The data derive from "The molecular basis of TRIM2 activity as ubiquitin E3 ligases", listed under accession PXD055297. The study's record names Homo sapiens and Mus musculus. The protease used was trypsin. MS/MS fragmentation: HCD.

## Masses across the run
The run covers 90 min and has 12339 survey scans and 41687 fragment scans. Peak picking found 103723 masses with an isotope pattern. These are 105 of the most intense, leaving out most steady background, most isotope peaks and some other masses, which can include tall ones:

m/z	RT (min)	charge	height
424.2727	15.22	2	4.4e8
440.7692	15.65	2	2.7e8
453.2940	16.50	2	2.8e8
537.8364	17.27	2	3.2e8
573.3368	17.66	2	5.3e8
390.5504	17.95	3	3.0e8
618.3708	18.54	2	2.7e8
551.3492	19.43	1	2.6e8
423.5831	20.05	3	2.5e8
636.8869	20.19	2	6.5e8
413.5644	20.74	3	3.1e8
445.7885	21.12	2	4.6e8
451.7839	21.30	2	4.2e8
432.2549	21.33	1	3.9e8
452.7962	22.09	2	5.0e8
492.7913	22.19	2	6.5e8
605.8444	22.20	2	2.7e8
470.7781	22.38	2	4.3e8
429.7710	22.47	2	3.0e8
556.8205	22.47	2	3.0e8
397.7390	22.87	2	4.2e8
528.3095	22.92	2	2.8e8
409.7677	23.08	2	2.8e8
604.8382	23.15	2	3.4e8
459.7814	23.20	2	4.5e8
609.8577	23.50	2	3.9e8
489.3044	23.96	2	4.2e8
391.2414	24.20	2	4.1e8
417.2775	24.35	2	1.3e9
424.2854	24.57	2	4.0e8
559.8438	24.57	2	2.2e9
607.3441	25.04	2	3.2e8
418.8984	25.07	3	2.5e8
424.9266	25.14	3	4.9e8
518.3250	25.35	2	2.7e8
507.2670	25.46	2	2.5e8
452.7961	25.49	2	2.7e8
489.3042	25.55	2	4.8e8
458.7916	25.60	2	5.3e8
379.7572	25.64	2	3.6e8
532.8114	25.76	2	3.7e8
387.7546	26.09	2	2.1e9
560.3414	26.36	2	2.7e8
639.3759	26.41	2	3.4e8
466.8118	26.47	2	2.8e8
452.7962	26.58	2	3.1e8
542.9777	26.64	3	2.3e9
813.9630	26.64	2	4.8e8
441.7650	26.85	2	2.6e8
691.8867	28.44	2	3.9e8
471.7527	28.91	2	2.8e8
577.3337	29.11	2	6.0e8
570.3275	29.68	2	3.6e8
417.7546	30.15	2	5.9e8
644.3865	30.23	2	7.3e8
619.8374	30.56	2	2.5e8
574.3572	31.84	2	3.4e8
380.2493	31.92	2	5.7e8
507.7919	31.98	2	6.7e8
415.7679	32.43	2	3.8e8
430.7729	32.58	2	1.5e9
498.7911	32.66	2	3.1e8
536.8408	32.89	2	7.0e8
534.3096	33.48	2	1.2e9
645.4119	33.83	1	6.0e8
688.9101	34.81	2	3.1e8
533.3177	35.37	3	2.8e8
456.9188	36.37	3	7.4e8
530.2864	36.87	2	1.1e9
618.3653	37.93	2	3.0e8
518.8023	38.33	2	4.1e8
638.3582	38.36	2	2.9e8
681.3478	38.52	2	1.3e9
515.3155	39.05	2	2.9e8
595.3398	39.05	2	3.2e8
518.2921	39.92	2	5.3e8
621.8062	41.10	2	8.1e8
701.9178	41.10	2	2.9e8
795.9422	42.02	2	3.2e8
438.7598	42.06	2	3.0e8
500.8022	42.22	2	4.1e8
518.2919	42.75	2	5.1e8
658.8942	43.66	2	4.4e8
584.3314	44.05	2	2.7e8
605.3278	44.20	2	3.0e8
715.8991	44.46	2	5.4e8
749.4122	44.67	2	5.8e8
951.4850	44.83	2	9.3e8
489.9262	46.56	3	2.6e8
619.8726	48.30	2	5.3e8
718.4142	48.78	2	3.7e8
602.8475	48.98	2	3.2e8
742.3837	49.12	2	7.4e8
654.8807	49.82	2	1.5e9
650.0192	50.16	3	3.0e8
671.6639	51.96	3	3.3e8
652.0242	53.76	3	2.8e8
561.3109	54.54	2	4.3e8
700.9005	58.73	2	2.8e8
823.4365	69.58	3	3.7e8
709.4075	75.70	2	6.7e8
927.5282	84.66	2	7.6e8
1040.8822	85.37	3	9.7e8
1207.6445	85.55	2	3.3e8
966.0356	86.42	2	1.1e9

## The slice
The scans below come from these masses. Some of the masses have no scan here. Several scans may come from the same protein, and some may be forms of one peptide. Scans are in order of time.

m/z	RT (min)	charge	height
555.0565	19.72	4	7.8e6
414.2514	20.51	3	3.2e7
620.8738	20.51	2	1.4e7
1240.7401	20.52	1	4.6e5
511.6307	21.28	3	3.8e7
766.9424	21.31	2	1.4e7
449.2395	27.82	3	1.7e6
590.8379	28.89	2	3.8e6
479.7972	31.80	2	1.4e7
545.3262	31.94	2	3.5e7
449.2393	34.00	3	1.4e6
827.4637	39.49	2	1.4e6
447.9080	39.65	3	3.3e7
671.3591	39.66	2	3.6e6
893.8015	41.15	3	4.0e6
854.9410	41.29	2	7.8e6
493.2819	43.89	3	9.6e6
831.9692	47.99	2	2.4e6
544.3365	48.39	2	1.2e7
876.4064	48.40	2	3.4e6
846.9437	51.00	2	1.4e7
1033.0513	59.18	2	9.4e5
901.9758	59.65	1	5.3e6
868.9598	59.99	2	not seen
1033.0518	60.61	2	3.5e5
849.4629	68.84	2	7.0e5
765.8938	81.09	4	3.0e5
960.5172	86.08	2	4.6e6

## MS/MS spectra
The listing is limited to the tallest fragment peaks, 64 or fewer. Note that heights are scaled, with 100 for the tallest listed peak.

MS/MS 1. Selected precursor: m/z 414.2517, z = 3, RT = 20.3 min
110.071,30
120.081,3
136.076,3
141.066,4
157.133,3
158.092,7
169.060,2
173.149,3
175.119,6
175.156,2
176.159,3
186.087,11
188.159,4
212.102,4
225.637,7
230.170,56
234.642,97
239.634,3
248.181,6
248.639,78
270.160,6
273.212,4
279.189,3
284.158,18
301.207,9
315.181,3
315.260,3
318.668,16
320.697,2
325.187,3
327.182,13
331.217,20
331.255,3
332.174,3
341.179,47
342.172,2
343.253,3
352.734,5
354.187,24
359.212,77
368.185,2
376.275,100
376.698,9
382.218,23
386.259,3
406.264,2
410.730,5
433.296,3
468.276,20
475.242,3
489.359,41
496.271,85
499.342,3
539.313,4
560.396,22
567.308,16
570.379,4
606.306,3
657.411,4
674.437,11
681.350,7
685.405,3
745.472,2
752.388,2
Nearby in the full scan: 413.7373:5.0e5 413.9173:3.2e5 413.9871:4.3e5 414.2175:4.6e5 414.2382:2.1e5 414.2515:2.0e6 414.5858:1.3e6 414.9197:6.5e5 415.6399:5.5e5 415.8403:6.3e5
Fragment annotation:
mz,ion
376.275,y1 +K[+229.1629]
489.359,y2 +L
560.396,y3 +A
674.437,y4 +N
745.472,y5 +A
359.212,b1 +[+229.1629]-E
496.271,b2 +H
248.639,b2^2
567.308,b3 +A
284.158,b3^2
681.350,b4 +N
341.179,b4^2
752.388,b5 +A
376.698,b5^2
657.411,y4-17
239.634,b2-18^2
332.174,b4-18^2
368.185,b5-17^2
331.217,a1
468.276,a2
539.313,a3
158.092,internal AN-28
186.087,internal AN
110.071,immonium H
230.170,intact tag
Match: [+229.1629]-EHANALK[+229.1629] 0.99
Source protein: Farnesyl pyrophosphate synthase (Fdps, Q920E5)

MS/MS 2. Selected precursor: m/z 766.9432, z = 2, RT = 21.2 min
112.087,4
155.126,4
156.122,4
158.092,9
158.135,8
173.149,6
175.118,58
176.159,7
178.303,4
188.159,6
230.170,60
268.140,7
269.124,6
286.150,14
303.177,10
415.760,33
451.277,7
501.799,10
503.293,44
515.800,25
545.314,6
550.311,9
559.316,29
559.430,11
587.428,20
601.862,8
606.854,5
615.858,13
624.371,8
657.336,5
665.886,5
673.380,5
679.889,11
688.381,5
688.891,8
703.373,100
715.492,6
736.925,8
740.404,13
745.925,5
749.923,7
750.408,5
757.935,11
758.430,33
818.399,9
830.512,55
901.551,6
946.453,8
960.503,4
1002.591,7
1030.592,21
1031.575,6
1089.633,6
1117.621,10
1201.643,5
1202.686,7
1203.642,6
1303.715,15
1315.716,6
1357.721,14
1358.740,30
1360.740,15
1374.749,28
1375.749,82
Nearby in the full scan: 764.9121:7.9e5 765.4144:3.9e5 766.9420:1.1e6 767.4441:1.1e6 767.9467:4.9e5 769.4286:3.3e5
Fragment annotation:
mz,ion
175.118,y1 +R
303.177,y2 +Q
503.293,y4 +SL
703.373,y6 +AE
818.399,y7 +D
946.453,y8 +Q
587.428,b1 +[+229.1629]-K[+229.1629]
715.492,b2 +Q
830.512,b3 +D
901.551,b4 +A
451.277,b4^2
1030.592,b5 +E
515.800,b5^2
1117.621,b6 +S
559.316,b6^2
615.858,b7^2 +L
679.889,b8^2 +Q
158.092,y1-17
286.150,y2-17
550.311,b6-18^2
606.854,b7-18^2
559.430,a1
1002.591,a5
1089.633,a6
757.935,prec-18^2
758.430,prec-17^2
112.087,immonium R-17
230.170,intact tag
Match: [+229.1629]-K[+229.1629]QDAESLQR 0.99
Source protein: Farnesyl pyrophosphate synthase (Fdps, Q920E5)

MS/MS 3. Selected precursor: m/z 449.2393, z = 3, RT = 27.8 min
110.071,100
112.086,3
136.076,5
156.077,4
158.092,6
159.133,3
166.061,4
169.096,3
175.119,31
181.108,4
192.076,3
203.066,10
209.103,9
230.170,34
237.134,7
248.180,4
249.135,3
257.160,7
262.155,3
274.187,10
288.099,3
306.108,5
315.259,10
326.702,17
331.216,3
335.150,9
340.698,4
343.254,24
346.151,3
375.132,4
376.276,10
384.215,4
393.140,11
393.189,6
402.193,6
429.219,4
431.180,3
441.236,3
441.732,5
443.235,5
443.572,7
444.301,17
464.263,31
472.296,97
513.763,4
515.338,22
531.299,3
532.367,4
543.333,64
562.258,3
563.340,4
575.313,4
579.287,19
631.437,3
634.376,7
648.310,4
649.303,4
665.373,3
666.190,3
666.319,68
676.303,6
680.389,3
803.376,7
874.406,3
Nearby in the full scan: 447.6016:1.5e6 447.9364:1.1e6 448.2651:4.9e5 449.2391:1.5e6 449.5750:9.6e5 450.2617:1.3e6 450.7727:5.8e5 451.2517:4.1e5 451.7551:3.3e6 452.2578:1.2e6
Fragment annotation:
mz,ion
175.119,y1 +R
274.187,y2 +V
464.263,y3 +W[+3.9949]
579.287,y4 +D
666.319,y5 +S
803.376,y6 +H
402.193,y6^2
343.254,b1 +[+229.1629]-L
472.296,b2 +E
543.333,b3 +A
680.389,b4 +H
340.698,b4^2
384.215,b5^2 +S
441.732,b6^2 +D
158.092,y1-17
257.160,y2-17
562.258,y4-17
648.310,y5-18
393.189,y6-18^2
315.259,a1
444.301,a2
515.338,a3
443.235,prec-18^3
181.108,internal AH-28
203.066,internal SD
209.103,internal AH
306.108,internal DW[+3.9949]
375.132,internal SDW[+3.9949]-18
393.140,internal SDW[+3.9949]
110.071,immonium H
112.086,immonium R-17
230.170,intact tag
443.572,prec-18^3+i
Match: [+229.1629]-LEAHSDW[+3.9949]VR 0.90
Source protein: Protein SEC13 homolog (Sec13, Q9D1M0)

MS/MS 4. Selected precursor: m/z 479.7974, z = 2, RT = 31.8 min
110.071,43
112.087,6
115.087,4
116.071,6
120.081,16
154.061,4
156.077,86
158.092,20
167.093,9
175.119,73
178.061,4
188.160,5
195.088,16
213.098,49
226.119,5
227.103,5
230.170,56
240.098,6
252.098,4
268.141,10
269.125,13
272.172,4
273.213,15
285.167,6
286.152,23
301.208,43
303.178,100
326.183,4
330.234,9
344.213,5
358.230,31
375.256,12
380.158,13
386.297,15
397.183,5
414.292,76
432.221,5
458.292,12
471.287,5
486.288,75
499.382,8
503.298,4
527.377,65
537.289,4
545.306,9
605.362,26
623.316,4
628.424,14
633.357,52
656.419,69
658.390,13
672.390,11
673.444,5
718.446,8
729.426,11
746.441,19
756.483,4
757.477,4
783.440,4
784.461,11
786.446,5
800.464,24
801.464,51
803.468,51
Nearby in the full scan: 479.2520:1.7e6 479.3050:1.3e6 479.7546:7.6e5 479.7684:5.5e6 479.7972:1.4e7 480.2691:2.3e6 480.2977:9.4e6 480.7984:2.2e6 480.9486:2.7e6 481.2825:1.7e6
Fragment annotation:
mz,ion
175.119,y1 +R
303.178,y3 +AG
432.221,y4 +E
545.306,y5 +L
658.390,y6 +L
301.208,b1 +[+229.1629]-A
414.292,b2 +L
527.377,b3 +L
656.419,b4 +E
158.092,y1-17
285.167,y3-18
286.152,y3-17
273.213,a1
386.297,a2
499.382,a3
628.424,a4
471.287,prec-17^2
112.087,immonium R-17
230.170,intact tag
Match: [+229.1629]-ALLEAGR 0.50; else [+229.1629]-LALEAGR 0.15; else something else 0.35

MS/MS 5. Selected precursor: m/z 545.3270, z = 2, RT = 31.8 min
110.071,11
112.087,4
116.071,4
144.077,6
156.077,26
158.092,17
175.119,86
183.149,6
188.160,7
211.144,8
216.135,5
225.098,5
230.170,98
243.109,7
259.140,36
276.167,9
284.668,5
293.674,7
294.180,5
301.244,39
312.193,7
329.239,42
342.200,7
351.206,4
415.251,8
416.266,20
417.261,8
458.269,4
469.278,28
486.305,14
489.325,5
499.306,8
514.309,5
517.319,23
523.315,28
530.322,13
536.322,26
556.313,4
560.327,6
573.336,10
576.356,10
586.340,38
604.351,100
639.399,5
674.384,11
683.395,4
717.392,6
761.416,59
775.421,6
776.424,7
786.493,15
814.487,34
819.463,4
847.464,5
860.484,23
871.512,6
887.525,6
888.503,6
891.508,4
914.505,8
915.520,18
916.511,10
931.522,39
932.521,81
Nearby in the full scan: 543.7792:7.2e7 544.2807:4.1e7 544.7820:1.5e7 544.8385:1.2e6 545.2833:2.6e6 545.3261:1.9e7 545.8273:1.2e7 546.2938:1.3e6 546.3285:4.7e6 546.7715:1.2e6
Fragment annotation:
mz,ion
175.119,y1 +R
276.167,y2 +T
486.305,y4 +PL
573.336,y5 +S
674.384,y6 +T
761.416,y7 +S
329.239,b1 +[+229.1629]-V
416.266,b2 +S
517.319,b3 +T
604.351,b4 +S
814.487,b6 +PL
158.092,y1-17
259.140,y2-17
469.278,y4-17
556.313,y5-17
499.306,b3-18
586.340,b4-18
683.395,b5-18
301.244,a1
489.325,a3
576.356,a4
786.493,a6
536.322,prec-18^2
183.149,internal PL-28
211.144,internal PL
294.180,internal PLT-18
312.193,internal PLT
112.087,immonium R-17
230.170,intact tag
Match: [+229.1629]-VSTSPLTR 0.99
Source protein: Thioredoxin-related transmembrane protein 2 (Tmx2, Q9D710)

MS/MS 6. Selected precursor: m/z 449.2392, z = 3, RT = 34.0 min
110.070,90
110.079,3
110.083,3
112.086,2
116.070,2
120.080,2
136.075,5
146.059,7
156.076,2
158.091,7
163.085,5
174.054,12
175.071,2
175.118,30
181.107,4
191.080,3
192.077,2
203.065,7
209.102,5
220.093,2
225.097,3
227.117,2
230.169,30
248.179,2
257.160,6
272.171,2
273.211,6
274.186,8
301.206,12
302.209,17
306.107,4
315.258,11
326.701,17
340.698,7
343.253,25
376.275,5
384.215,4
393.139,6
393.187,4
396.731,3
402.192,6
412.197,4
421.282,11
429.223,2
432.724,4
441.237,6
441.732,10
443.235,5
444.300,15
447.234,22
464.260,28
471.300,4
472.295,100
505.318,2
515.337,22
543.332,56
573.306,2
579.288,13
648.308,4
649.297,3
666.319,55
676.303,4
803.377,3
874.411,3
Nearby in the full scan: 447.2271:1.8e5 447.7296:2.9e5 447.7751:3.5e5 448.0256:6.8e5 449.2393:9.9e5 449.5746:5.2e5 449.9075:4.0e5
Same precursor as scan 3, but 6 min later. The peaks in common include that scan's b6^2, y1, y2, y3, y4, y5, y6 and y6^2.
Fragment annotation:
mz,ion
175.118,y1 +R
274.186,y2 +V
464.260,y3 +W[+3.9949]
579.288,y4 +D
666.319,y5 +S
803.377,y6 +H
402.192,y6^2
874.411,y7 +A
343.253,b1 +[+229.1629]-L
472.295,b2 +E
543.332,b3 +A
340.698,b4^2 +H
384.215,b5^2 +S
441.732,b6^2 +D
158.091,y1-17
257.160,y2-17
447.234,y3-17
648.308,y5-18
649.297,y5-17
393.187,y6-18^2
432.724,b6-18^2
315.258,a1
444.300,a2
515.337,a3
443.235,prec-18^3
175.071,internal SD-28
181.107,internal AH-28
203.065,internal SD
209.102,internal AH
225.097,internal HS
306.107,internal DW[+3.9949]
393.139,internal SDW[+3.9949]
110.070,immonium H
112.086,immonium R-17
230.169,intact tag
Match: [+229.1629]-LEAHSDW[+3.9949]VR 0.90
Source protein: Protein SEC13 homolog (Sec13, Q9D1M0)

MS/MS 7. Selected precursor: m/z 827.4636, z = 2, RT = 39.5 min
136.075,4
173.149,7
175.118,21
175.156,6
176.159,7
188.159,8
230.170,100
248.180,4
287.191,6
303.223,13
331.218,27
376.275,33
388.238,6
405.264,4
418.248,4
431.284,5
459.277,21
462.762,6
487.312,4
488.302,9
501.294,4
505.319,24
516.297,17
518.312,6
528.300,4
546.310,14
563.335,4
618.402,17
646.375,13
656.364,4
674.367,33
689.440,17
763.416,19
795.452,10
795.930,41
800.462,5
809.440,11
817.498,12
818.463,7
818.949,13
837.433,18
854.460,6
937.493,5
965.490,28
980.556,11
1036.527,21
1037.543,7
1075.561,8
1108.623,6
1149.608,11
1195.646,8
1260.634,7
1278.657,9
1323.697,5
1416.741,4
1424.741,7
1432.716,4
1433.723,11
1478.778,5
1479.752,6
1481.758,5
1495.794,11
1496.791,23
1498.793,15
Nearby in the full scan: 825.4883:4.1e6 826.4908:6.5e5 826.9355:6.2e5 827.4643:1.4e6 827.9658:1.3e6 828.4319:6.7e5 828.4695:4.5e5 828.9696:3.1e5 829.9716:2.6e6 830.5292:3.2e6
Fragment annotation:
mz,ion
376.275,y1 +K[+229.1629]
505.319,y2 +E
618.402,y3 +L
689.440,y4 +A
817.498,y5 +Q
980.556,y6 +Y
1108.623,y7 +Q
1195.646,y8 +S
331.218,b1 +[+229.1629]-T
459.277,b2 +Q
546.310,b3 +S
674.367,b4 +Q
837.433,b5 +Y
965.490,b6 +Q
1036.527,b7 +A
1149.608,b8 +L
1278.657,b9 +E
487.312,y2-18
528.300,b3-18
1260.634,b9-18
303.223,a1
431.284,a2
518.312,a3
646.375,a4
809.440,a5
937.493,a6
818.463,prec-18^2
818.949,prec-17^2
136.075,immonium Y
230.170,intact tag
Match: [+229.1629]-TQSQYQALEK[+229.1629] 0.99
Source protein: Neurabin-1 (Ppp1r9a, H3BJD6)

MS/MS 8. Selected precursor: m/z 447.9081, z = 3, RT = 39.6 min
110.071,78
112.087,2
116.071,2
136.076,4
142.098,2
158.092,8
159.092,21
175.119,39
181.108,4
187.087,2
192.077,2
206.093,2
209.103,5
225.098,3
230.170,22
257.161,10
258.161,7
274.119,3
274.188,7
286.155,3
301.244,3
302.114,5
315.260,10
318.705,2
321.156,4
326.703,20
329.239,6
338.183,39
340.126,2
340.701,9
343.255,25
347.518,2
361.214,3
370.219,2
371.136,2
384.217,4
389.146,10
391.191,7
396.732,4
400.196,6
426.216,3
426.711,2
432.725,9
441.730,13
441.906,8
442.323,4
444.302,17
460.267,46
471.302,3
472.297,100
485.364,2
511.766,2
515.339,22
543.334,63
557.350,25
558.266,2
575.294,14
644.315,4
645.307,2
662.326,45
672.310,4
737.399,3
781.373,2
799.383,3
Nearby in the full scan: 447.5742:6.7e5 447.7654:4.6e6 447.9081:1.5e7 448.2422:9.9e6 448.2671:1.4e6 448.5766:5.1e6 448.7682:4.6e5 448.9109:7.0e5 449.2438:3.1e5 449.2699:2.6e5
Compared with scan 6, the neutral mass is about 3.99 Da lighter. Recurring here: that scan's b1, b2, b3, b4^2, b5^2, b6^2, y1 and y2. Moved by the same mass, divided by the ion's charge: that scan's y3 to 460.267, y4 to 575.294, y5 to 662.326, y6 to 799.383, y6^2 to 400.196.
Fragment annotation:
mz,ion
175.119,y1 +R
274.188,y2 +V
460.267,y3 +W
575.294,y4 +D
662.326,y5 +S
799.383,y6 +H
400.196,y6^2
343.255,b1 +[+229.1629]-L
472.297,b2 +E
543.334,b3 +A
340.701,b4^2 +H
384.217,b5^2 +S
441.730,b6^2 +D
158.092,y1-17
257.161,y2-17
558.266,y4-17
644.315,y5-18
781.373,y6-18
391.191,y6-18^2
426.711,y7-18^2
432.725,b6-18^2
315.260,a1
444.302,a2
515.339,a3
441.906,prec-18^3
181.108,internal AH-28
209.103,internal AH
225.098,internal HS
258.161,internal WV-28
274.119,internal DW-28
286.155,internal WV
302.114,internal DW
340.126,internal HSD
371.136,internal SDW-18
389.146,internal SDW
110.071,immonium H
112.087,immonium R-17
159.092,immonium W
230.170,intact tag
Match: [+229.1629]-LEAHSDWVR 0.99
Source protein: Protein SEC13 homolog (Sec13, Q9D1M0)

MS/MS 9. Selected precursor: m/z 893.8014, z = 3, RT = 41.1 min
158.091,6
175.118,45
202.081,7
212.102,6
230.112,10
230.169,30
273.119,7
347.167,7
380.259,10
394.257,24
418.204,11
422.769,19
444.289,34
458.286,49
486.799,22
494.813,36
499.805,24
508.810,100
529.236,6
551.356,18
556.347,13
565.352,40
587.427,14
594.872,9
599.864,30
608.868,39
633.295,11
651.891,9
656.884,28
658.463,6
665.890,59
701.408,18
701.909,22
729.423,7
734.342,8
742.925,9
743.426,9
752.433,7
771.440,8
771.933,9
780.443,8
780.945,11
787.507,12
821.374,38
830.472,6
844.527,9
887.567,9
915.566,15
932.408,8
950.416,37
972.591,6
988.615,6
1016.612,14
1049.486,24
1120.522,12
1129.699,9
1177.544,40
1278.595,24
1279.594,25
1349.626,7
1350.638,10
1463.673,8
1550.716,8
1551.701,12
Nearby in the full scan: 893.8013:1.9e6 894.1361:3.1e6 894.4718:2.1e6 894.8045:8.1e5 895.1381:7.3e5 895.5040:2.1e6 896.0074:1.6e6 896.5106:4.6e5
Fragment annotation:
mz,ion
175.118,y1 +R
347.167,y3 +GD
418.204,y4 +A
633.295,y6 +SQ
734.342,y7 +T
821.374,y8 +S
950.416,y9 +E
1049.486,y10 +V
1120.522,y11 +A
1177.544,y12 +G
1278.595,y13 +T
1349.626,y14 +A
1463.673,y15 +N
1550.716,y16 +S
587.427,b1 +[+229.1629]-K[+229.1629]
658.463,b2 +A
787.507,b3 +E
394.257,b3^2
844.527,b4 +G
422.769,b4^2
915.566,b5 +A
458.286,b5^2
1016.612,b6 +T
508.810,b6^2
1129.699,b7 +L
565.352,b7^2
608.868,b8^2 +S
665.890,b9^2 +N
701.408,b10^2 +A
780.443,b12^2 +TG
158.091,y1-17
273.119,y2-17
529.236,y5-17
932.408,y9-18
499.805,b6-18^2
556.347,b7-18^2
599.864,b8-18^2
656.884,b9-18^2
742.925,b11-18^2
743.426,b11-17^2
771.440,b12-18^2
771.933,b12-17^2
887.567,a5
988.615,a6
202.081,internal SN
212.102,internal GAT-18
230.112,internal GAT
230.169,intact tag
701.909,b10^2+i
780.945,b12^2+i
1279.594,y13+i
1350.638,y14+i
Match: [+229.1629]-K[+229.1629]AEGATLSNATGAVESTSQAGDR 0.99
Source protein: Protein kinase C and casein kinase substrate in neurons protein 1 (Pacsin1, Q61644)

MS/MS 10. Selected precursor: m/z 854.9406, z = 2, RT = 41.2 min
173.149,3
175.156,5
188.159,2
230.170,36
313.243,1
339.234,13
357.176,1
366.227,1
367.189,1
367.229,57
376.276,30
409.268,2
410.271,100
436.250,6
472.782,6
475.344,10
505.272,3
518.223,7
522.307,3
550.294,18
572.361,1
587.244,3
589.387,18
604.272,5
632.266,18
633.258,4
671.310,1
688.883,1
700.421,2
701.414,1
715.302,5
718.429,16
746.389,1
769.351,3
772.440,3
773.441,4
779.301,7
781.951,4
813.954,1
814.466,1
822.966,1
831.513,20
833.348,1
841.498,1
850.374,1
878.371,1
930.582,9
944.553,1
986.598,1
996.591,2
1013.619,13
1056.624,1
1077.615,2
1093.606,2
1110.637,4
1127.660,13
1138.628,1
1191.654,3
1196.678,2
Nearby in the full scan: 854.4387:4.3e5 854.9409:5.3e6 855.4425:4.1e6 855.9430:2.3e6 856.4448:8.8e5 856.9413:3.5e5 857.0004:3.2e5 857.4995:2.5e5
Fragment annotation:
mz,ion
376.276,y1 +K[+229.1629]
475.344,y2 +V
589.387,y3 +N
718.429,y4 +E
831.513,y5 +L
930.582,y6 +V
1077.615,y7 +M[+15.9949]
1191.654,y8 +N
367.229,b1 +[+229.1629]-H
518.223,b2 +C[+47.9847]
632.266,b3 +N
779.301,b4 +M[+15.9949]
878.371,b5 +V
572.361,y3-17
700.421,y4-18
1013.619,y7-64
1127.660,y8-64
715.302,b4-64
339.234,a1
604.272,a3
850.374,a5
357.176,internal LEN
230.170,intact tag
Match: [+229.1629]-HC[+47.9847]NM[+15.9949]VLENVK[+229.1629] 0.90
Source protein: Small nuclear ribonucleoprotein Sm D2 (Snrpd2, P62317)

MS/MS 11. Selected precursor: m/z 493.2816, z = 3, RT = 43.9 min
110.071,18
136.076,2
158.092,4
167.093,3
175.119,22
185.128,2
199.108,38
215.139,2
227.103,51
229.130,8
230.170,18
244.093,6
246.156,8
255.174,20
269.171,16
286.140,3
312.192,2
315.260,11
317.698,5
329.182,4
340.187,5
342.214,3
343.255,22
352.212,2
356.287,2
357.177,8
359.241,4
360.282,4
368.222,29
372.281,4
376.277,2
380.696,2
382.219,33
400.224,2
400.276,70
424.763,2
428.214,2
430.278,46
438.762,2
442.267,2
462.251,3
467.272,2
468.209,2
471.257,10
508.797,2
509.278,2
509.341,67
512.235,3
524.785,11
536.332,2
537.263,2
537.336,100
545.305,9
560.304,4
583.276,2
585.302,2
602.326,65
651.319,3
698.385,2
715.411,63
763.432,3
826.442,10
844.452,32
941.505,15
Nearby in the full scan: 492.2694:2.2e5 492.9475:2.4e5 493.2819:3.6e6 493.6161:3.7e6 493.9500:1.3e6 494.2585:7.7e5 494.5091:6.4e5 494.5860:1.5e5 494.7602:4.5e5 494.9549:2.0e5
Fragment annotation:
mz,ion
175.119,y1 +R
246.156,y2 +A
359.241,y3 +I
430.278,y4 +A
545.305,y5 +D
602.326,y6 +G
715.411,y7 +I
844.452,y8 +E
941.505,y9 +P
471.257,y9^2
343.255,b1 +[+229.1629]-L
400.276,b2 +G
537.336,b3 +H
269.171,b3^2
317.698,b4^2 +P
763.432,b5 +E
382.219,b5^2
438.762,b6^2 +I
467.272,b7^2 +G
524.785,b8^2 +D
560.304,b9^2 +A
158.092,y1-17
229.130,y2-17
342.214,y3-17
585.302,y6-17
698.385,y7-17
826.442,y8-18
462.251,y9-18^2
315.260,a1
372.281,a2
509.341,a3
185.128,internal AI
199.108,internal PE-28
227.103,internal PE
244.093,internal GDA
286.140,internal IGD
340.187,internal PEI
357.177,internal IGDA
512.235,internal PEIGD
583.276,internal PEIGDA
110.071,immonium H
230.170,intact tag
Match: [+229.1629]-LGHPEIGDAIAR 0.99
Source protein: Farnesyl pyrophosphate synthase (Fdps, Q920E5)

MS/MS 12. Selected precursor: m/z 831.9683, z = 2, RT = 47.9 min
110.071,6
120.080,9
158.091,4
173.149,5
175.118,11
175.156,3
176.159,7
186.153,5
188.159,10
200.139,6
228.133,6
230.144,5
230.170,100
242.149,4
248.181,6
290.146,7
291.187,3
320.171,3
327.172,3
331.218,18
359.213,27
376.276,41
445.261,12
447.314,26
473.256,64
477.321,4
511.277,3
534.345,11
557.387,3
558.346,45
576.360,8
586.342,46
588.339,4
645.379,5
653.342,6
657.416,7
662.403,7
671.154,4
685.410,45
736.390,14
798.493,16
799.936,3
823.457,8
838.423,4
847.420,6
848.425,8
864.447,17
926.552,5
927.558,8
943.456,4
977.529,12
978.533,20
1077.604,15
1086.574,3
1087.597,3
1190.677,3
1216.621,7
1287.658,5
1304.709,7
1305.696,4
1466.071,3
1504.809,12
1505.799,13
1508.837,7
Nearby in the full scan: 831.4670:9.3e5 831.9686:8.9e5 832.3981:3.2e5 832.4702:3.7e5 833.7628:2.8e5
Fragment annotation: no assignments
Match: no peptide assigned
Some peaks fit a peptide that may have been co-isolated: [+229.1629]-ENIVIQC[+57.0215]EAK[+229.1629] (2+), giving y1 376.276, y2 447.314, b2 473.256, b3 586.342, b4 685.410, y4 736.390, b5 798.493, y5 864.447, b6 926.552, y6 977.529, b7 1086.574

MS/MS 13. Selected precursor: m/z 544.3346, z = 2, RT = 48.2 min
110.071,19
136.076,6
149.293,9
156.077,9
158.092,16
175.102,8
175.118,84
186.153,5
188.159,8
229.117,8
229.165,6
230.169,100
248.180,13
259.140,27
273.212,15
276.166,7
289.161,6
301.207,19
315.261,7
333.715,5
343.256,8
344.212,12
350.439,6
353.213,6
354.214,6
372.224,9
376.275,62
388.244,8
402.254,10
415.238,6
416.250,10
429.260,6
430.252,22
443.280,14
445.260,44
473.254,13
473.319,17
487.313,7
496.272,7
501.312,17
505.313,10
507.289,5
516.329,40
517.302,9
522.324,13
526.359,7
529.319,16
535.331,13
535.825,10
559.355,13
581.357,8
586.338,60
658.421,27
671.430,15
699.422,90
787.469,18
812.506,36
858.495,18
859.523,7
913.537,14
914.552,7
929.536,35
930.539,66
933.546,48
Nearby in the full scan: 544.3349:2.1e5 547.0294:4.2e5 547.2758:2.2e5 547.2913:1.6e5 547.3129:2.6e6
Fragment annotation:
mz,ion
175.118,y1 +R
276.166,y2 +T
559.355,y5 +GLL
658.421,y6 +V
787.469,y7 +E
301.207,b1 +[+229.1629]-A
430.252,b2 +E
529.319,b3 +V
586.338,b4 +G
699.422,b5 +L
812.506,b6 +L
158.092,y1-17
259.140,y2-17
372.224,y3-17
273.212,a1
402.254,a2
671.430,a5
535.331,prec-18^2
535.825,prec-17^2
230.169,intact tag
Match: [+229.1629]-AEVGLLTR 0.60; else [+229.1629]-AEVGILTR 0.35
Source protein: Cell surface hyaluronidase (Cemip2, Q5FWI3) (or a close relative)

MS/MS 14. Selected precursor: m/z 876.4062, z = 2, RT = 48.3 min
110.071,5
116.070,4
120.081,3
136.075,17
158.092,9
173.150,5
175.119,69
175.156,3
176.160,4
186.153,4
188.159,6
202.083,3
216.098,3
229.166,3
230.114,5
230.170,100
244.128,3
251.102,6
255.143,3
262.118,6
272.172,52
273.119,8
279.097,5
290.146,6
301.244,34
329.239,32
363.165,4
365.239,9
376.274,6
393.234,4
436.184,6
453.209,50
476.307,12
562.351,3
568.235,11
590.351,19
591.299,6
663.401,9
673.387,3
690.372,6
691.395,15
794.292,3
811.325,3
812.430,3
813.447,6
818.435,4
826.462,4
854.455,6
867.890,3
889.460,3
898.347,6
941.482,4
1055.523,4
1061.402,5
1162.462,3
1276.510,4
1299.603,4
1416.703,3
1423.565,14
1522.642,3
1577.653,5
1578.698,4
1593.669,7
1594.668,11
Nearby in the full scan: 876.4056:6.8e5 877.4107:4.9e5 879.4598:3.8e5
Fragment annotation:
mz,ion
175.119,y1 +R
290.146,y2 +D
453.209,y3 +Y
568.235,y4 +D
811.325,y6 +NE
898.347,y7 +S
1061.402,y8 +Y
1162.462,y9 +T
1276.510,y10 +N
1423.565,y11 +F
329.239,b1 +[+229.1629]-V
476.307,b2 +F
590.351,b3 +N
691.395,b4 +T
854.455,b5 +Y
941.482,b6 +S
1055.523,b7 +N
1299.603,b9 +ED
158.092,y1-17
273.119,y2-17
436.184,y3-17
794.292,y6-17
673.387,b4-18
301.244,a1
562.351,a3
663.401,a4
826.462,a5
867.890,prec-17^2
202.083,internal SN
216.098,internal NT
251.102,internal YS
262.118,internal FN
279.097,internal DY
363.165,internal FNT
120.081,immonium F
136.075,immonium Y
230.170,intact tag
Match: [+229.1629]-VFNTYSNEDYDR 0.99
Source protein: Neurabin-1 (Ppp1r9a, H3BJD6)

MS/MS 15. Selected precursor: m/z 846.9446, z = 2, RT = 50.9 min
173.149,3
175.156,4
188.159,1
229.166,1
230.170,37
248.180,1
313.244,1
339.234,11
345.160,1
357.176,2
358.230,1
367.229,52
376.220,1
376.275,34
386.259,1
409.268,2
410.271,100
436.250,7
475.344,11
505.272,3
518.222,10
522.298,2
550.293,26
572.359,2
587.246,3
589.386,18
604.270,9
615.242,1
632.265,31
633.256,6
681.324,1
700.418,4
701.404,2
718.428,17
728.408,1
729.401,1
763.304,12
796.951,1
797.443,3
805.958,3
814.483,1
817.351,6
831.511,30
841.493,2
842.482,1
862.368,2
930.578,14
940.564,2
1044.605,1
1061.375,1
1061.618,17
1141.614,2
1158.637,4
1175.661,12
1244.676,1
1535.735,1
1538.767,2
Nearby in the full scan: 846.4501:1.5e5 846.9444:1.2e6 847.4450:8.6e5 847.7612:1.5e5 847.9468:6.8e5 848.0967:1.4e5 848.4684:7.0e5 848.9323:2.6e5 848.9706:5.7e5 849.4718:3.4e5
Relative to scan 10, this peptide measures about 15.99 Da lighter. Shared peaks include that scan's b2, b3, y1, y2, y3, y4, y5 and y6. Moved by the same mass: scan 10's b4 to 763.304, b5 to 862.368, y7 to 1061.618, y8 to 1175.661.
Fragment annotation:
mz,ion
376.275,y1 +K[+229.1629]
475.344,y2 +V
589.386,y3 +N
718.428,y4 +E
831.511,y5 +L
930.578,y6 +V
1061.618,y7 +M
1175.661,y8 +N
367.229,b1 +[+229.1629]-H
518.222,b2 +C[+47.9847]
632.265,b3 +N
763.304,b4 +M
862.368,b5 +V
572.359,y3-17
700.418,y4-18
701.404,y4-17
814.483,y5-17
1158.637,y8-17
615.242,b3-17
339.234,a1
604.270,a3
345.160,internal NMV
357.176,internal LEN
230.170,intact tag
Match: [+229.1629]-HC[+47.9847]NMVLENVK[+229.1629] 0.90
Source protein: Small nuclear ribonucleoprotein Sm D2 (Snrpd2, P62317)

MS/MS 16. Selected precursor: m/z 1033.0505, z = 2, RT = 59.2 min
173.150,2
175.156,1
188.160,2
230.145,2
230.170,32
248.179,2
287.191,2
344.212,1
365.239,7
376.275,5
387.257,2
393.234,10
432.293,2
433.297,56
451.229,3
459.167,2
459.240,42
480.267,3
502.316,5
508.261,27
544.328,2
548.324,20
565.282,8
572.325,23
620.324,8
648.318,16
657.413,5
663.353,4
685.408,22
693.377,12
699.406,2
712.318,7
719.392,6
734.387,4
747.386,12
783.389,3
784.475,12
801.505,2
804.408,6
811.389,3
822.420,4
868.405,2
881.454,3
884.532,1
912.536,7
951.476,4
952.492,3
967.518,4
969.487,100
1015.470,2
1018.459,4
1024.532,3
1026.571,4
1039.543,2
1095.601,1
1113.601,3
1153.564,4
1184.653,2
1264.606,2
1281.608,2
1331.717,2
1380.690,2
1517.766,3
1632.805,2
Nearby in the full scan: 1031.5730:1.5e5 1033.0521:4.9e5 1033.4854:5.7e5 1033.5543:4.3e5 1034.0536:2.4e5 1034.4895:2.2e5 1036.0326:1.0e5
Fragment annotation:
mz,ion
376.275,y1 +K[+229.1629]
433.297,y2 +G
548.324,y3 +N[+0.9840]
663.353,y4 +D
734.387,y5 +A
881.454,y6 +F
952.492,y7 +A
1153.564,y9 +NS
1281.608,y10 +Q
1380.690,y11 +V
747.386,y12^2 +I
287.191,b1 +[+229.1629]-G
344.212,b2 +G
459.240,b3 +D
572.325,b4 +I
685.408,b5 +I
784.475,b6 +V
912.536,b7 +Q
1026.571,b8 +N
1113.601,b9 +S
1184.653,b10 +A
1331.717,b11 +F
1517.766,b13 +AD
1632.805,b14 +N[+0.9840]
1264.606,y10-17
1095.601,b9-18
544.328,a4
657.413,a5
1024.532,prec-17^2
230.170,intact tag
Match: [+229.1629]-GGDIIVQNSAFADN[+0.9840]GK[+229.1629] 0.99
Source protein: Cell surface hyaluronidase (Cemip2, Q5FWI3)

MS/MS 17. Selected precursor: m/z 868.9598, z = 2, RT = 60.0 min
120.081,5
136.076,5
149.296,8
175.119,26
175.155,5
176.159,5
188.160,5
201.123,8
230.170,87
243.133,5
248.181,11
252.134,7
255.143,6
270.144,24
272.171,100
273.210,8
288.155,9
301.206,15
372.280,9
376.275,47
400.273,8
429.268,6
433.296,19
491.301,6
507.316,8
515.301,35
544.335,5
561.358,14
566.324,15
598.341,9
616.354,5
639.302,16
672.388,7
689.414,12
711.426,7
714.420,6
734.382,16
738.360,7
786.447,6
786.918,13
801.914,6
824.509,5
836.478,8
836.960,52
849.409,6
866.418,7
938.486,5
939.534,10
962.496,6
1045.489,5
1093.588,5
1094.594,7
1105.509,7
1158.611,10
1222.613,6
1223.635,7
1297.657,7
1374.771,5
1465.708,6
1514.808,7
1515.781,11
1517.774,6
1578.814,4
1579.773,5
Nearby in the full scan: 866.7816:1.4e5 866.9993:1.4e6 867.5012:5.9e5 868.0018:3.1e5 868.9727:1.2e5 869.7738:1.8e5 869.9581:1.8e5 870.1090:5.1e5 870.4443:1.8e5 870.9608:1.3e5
Fragment annotation:
mz,ion
376.275,y1 +K[+229.1629]
491.301,y2 +D
734.382,y4 +NE
849.409,y5 +D
962.496,y6 +L
1222.613,y8 +M[+15.9949]L
301.206,b1 +[+229.1629]-A
400.273,b2 +V
515.301,b3 +D
1158.611,y8-64
598.341,b4-64
711.426,b5-64
824.509,b6-64
939.534,b7-64
273.210,a1
372.280,a2
836.960,prec-64^2
230.170,intact tag
Match: [+229.1629]-AVDM[+15.9949]LLDNEDK[+229.1629] 0.99
Source protein: Vacuolar protein sorting-associated protein 41 homolog (Vps41, Q5KU39)

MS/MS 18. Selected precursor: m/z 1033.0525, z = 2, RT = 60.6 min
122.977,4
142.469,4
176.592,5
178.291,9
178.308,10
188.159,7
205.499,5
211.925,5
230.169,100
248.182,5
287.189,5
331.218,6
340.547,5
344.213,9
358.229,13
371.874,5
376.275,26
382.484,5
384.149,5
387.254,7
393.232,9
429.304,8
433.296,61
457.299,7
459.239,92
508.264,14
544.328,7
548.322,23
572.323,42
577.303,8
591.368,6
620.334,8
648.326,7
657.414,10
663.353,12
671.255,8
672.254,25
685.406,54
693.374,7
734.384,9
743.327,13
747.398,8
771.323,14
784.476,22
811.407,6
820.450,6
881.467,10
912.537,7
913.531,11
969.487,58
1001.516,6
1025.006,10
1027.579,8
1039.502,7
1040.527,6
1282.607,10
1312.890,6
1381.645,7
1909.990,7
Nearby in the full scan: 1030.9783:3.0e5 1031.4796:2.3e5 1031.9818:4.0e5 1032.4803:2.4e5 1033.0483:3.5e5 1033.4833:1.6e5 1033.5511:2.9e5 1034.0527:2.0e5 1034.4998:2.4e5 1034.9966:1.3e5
The same precursor as scan 16. Recurring here: that scan's b6, b7, y1, y2, y3, y4, y5 and y12^2.
Fragment annotation:
mz,ion
376.275,y1 +K[+229.1629]
433.296,y2 +G
548.322,y3 +N[+0.9840]
663.353,y4 +D
734.384,y5 +A
747.398,y12^2
287.189,b1 +[+229.1629]-G
344.213,b2 +G
459.239,b3 +D
572.323,b4 +I
685.406,b5 +I
784.476,b6 +V
912.537,b7 +Q
544.328,a4
657.414,a5
230.169,intact tag
Match: [+229.1629]-GGDIIVQNSAFADN[+0.9840]GK[+229.1629] 0.99
Source protein: Cell surface hyaluronidase (Cemip2, Q5FWI3)

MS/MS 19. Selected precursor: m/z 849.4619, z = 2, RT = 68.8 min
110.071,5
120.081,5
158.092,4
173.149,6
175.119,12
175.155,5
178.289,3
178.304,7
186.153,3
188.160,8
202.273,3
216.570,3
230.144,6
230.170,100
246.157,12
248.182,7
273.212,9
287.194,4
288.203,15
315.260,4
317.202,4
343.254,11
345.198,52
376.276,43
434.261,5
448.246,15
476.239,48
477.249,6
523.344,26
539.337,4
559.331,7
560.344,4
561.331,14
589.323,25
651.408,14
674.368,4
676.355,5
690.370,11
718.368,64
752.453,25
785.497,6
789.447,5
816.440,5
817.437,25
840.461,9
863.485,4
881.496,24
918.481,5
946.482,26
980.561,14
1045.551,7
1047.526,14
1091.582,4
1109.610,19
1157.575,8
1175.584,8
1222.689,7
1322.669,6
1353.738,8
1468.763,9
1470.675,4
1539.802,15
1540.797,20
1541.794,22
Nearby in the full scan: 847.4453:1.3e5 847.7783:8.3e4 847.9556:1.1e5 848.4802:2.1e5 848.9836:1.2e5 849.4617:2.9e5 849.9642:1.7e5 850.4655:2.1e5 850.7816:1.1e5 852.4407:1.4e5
Fragment annotation:
mz,ion
376.276,y1 +K[+229.1629]
523.344,y2 +F
651.408,y3 +Q
752.453,y4 +T
881.496,y5 +E
980.561,y6 +V
1109.610,y7 +E
1222.689,y8 +I
1353.738,y9 +M
345.198,b1 +[+229.1629]-D
476.239,b2 +M
589.323,b3 +I
718.368,b4 +E
817.437,b5 +V
946.482,b6 +E
1047.526,b7 +T
1175.584,b8 +Q
1322.669,b9 +F
863.485,y5-18
1157.575,b8-18
317.202,a1
448.246,a2
561.331,a3
690.370,a4
918.481,a6
840.461,prec-18^2
120.081,immonium F
230.170,intact tag
Match: [+229.1629]-DMIEVETQFK[+229.1629] 0.99
Source protein: Endoplasmic reticulum aminopeptidase 1 (Erap1, Q9EQH2)

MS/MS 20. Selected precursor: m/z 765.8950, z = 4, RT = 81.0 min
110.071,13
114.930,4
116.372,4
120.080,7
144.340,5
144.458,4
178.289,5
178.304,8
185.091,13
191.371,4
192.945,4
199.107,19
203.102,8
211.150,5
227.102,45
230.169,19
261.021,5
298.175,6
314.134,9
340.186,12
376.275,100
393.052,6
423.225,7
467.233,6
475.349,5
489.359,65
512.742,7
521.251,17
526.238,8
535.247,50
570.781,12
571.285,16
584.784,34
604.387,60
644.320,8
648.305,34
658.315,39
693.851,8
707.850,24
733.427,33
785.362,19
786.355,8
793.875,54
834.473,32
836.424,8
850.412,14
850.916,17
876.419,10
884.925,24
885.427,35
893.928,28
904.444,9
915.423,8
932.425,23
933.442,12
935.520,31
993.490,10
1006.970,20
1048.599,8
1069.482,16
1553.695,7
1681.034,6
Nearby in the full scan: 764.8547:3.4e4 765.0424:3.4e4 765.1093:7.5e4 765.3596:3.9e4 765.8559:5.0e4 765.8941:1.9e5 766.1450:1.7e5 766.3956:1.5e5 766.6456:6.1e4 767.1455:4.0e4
Fragment annotation:
mz,ion
376.275,y1 +K[+229.1629]
489.359,y2 +I
604.387,y3 +D
733.427,y4 +E
834.473,y5 +T
935.520,y6 +T
1048.599,y7 +I
648.305,b4
785.362,b5 +H
932.425,b6 +F
1069.482,b7 +H
535.247,b7^2
584.784,b8^2 +V
658.315,b9^2 +F
707.850,b10^2 +V
793.875,b12^2 +GD
850.412,b13^2 +L
893.928,b14^2 +S
1006.970,b16^2 +PE
526.238,b7-18^2
884.925,b14-18^2
885.427,b14-17^2
933.442,b15-18^2
185.091,internal SP
199.107,internal PE-28
203.102,internal TT
227.102,internal PE
298.175,internal LSP
314.134,internal SPE
340.186,internal PEI
110.071,immonium H
120.080,immonium F
230.169,intact tag
850.916,b13^2+i
Match: [+229.1629]-DTSN[+0.9840]HFHVFVGDLSPEITTEDIK[+229.1629] 0.95
Source protein: Nucleolysin TIAR (Tial1, P70318)

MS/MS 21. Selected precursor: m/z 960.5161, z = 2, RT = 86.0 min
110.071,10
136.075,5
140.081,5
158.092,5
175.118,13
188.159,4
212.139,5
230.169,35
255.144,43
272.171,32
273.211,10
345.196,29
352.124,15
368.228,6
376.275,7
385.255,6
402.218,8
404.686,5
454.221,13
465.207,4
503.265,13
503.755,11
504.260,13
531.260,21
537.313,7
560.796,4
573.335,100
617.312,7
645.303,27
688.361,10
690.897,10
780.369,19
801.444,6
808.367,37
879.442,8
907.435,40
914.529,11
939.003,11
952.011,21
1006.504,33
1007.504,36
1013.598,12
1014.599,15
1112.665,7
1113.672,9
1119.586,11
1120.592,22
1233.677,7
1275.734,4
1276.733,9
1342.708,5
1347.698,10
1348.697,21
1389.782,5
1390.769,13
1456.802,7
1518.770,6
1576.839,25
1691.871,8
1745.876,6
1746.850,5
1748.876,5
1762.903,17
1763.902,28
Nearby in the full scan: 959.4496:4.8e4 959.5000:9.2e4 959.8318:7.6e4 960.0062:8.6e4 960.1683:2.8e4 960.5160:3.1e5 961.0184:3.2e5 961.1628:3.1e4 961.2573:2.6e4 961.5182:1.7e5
Fragment annotation:
mz,ion
175.118,y1 +R
272.171,y2 +P
385.255,y3 +L
573.335,y5 +ST
688.361,y6 +D
801.444,y7 +L
914.529,y8 +L
1013.598,y9 +V
1112.665,y10 +V
1275.734,y11 +Y
1389.782,y12 +N
345.196,b1 +[+229.1629]-D
402.218,b2 +G
531.260,b3 +E
645.303,b4 +N
808.367,b5 +Y
907.435,b6 +V
1006.504,b7 +V
1119.586,b8 +L
1347.698,b10 +LD
158.092,y1-17
255.144,y2-17
368.228,y3-17
503.265,a3
617.312,a4
780.369,a5
879.442,a6
952.011,prec-17^2
136.075,immonium Y
230.169,intact tag
1007.504,b7+i
1014.599,y9+i
1113.672,y10+i
Match: [+229.1629]-DGENYVVLLDSTLPR 0.99
Source protein: BOS complex subunit NOMO1 (NOMO1, Q15155, Homo sapiens) (or a close relative)

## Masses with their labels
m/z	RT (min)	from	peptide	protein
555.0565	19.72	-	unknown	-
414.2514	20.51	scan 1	[+229.1629]-EHANALK[+229.1629]	Fdps
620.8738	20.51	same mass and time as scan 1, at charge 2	[+229.1629]-EHANALK[+229.1629]	Fdps
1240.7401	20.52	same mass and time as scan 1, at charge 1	[+229.1629]-EHANALK[+229.1629]	Fdps
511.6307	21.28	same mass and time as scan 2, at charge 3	[+229.1629]-K[+229.1629]QDAESLQR	Fdps
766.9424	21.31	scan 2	[+229.1629]-K[+229.1629]QDAESLQR	Fdps
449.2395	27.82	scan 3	[+229.1629]-LEAHSDW[+3.9949]VR	Sec13
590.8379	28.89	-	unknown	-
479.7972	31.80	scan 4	[+229.1629]-ALLEAGR (only a guess)	-
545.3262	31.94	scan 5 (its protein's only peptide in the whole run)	[+229.1629]-VSTSPLTR	Tmx2 (rests on one peptide)
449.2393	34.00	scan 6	[+229.1629]-LEAHSDW[+3.9949]VR	Sec13
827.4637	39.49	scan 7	[+229.1629]-TQSQYQALEK[+229.1629]	Ppp1r9a
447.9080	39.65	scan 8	[+229.1629]-LEAHSDWVR	Sec13
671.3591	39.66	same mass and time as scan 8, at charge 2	[+229.1629]-LEAHSDWVR	Sec13
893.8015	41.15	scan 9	[+229.1629]-K[+229.1629]AEGATLSNATGAVESTSQAGDR	Pacsin1
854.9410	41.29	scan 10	[+229.1629]-HC[+47.9847]NM[+15.9949]VLENVK[+229.1629]	Snrpd2
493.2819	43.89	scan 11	[+229.1629]-LGHPEIGDAIAR	Fdps
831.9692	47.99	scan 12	unknown	-
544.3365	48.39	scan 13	[+229.1629]-AEVGLLTR (I or L uncertain)	Cemip2 (or a close relative)
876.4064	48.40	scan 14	[+229.1629]-VFNTYSNEDYDR	Ppp1r9a
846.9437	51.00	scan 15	[+229.1629]-HC[+47.9847]NMVLENVK[+229.1629]	Snrpd2
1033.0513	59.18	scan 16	[+229.1629]-GGDIIVQNSAFADN[+0.9840]GK[+229.1629]	Cemip2
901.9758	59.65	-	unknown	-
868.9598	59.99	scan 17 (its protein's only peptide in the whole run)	[+229.1629]-AVDM[+15.9949]LLDNEDK[+229.1629]	Vps41 (rests on one peptide)
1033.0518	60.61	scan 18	[+229.1629]-GGDIIVQNSAFADN[+0.9840]GK[+229.1629]	Cemip2
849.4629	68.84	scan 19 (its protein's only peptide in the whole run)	[+229.1629]-DMIEVETQFK[+229.1629]	Erap1 (rests on one peptide)
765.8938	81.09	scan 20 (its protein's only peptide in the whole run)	[+229.1629]-DTSN[+0.9840]HFHVFVGDLSPEITTEDIK[+229.1629]	Tial1 (rests on one peptide)
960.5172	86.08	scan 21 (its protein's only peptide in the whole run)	[+229.1629]-DGENYVVLLDSTLPR	NOMO1 (or a close relative) (rests on one peptide)

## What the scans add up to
- Scans 1, 2 and 11: 3 peptides of Farnesyl pyrophosphate synthase (Fdps, Q920E5). These scans cover residues 33-44, 76-84 and 224-230 of its 353 residues.
- Scans 7 and 14: 2 peptides of Neurabin-1 (Ppp1r9a, H3BJD6). These scans cover residues 467-478 and 754-763 of its 1292 residues.
- Scans 13, 16 and 18: 2 peptides of Cell surface hyaluronidase (Cemip2, Q5FWI3). These scans cover residues 483-490 and 791-806 of its 1383 residues. 1 of the peptides could also come from a close relative.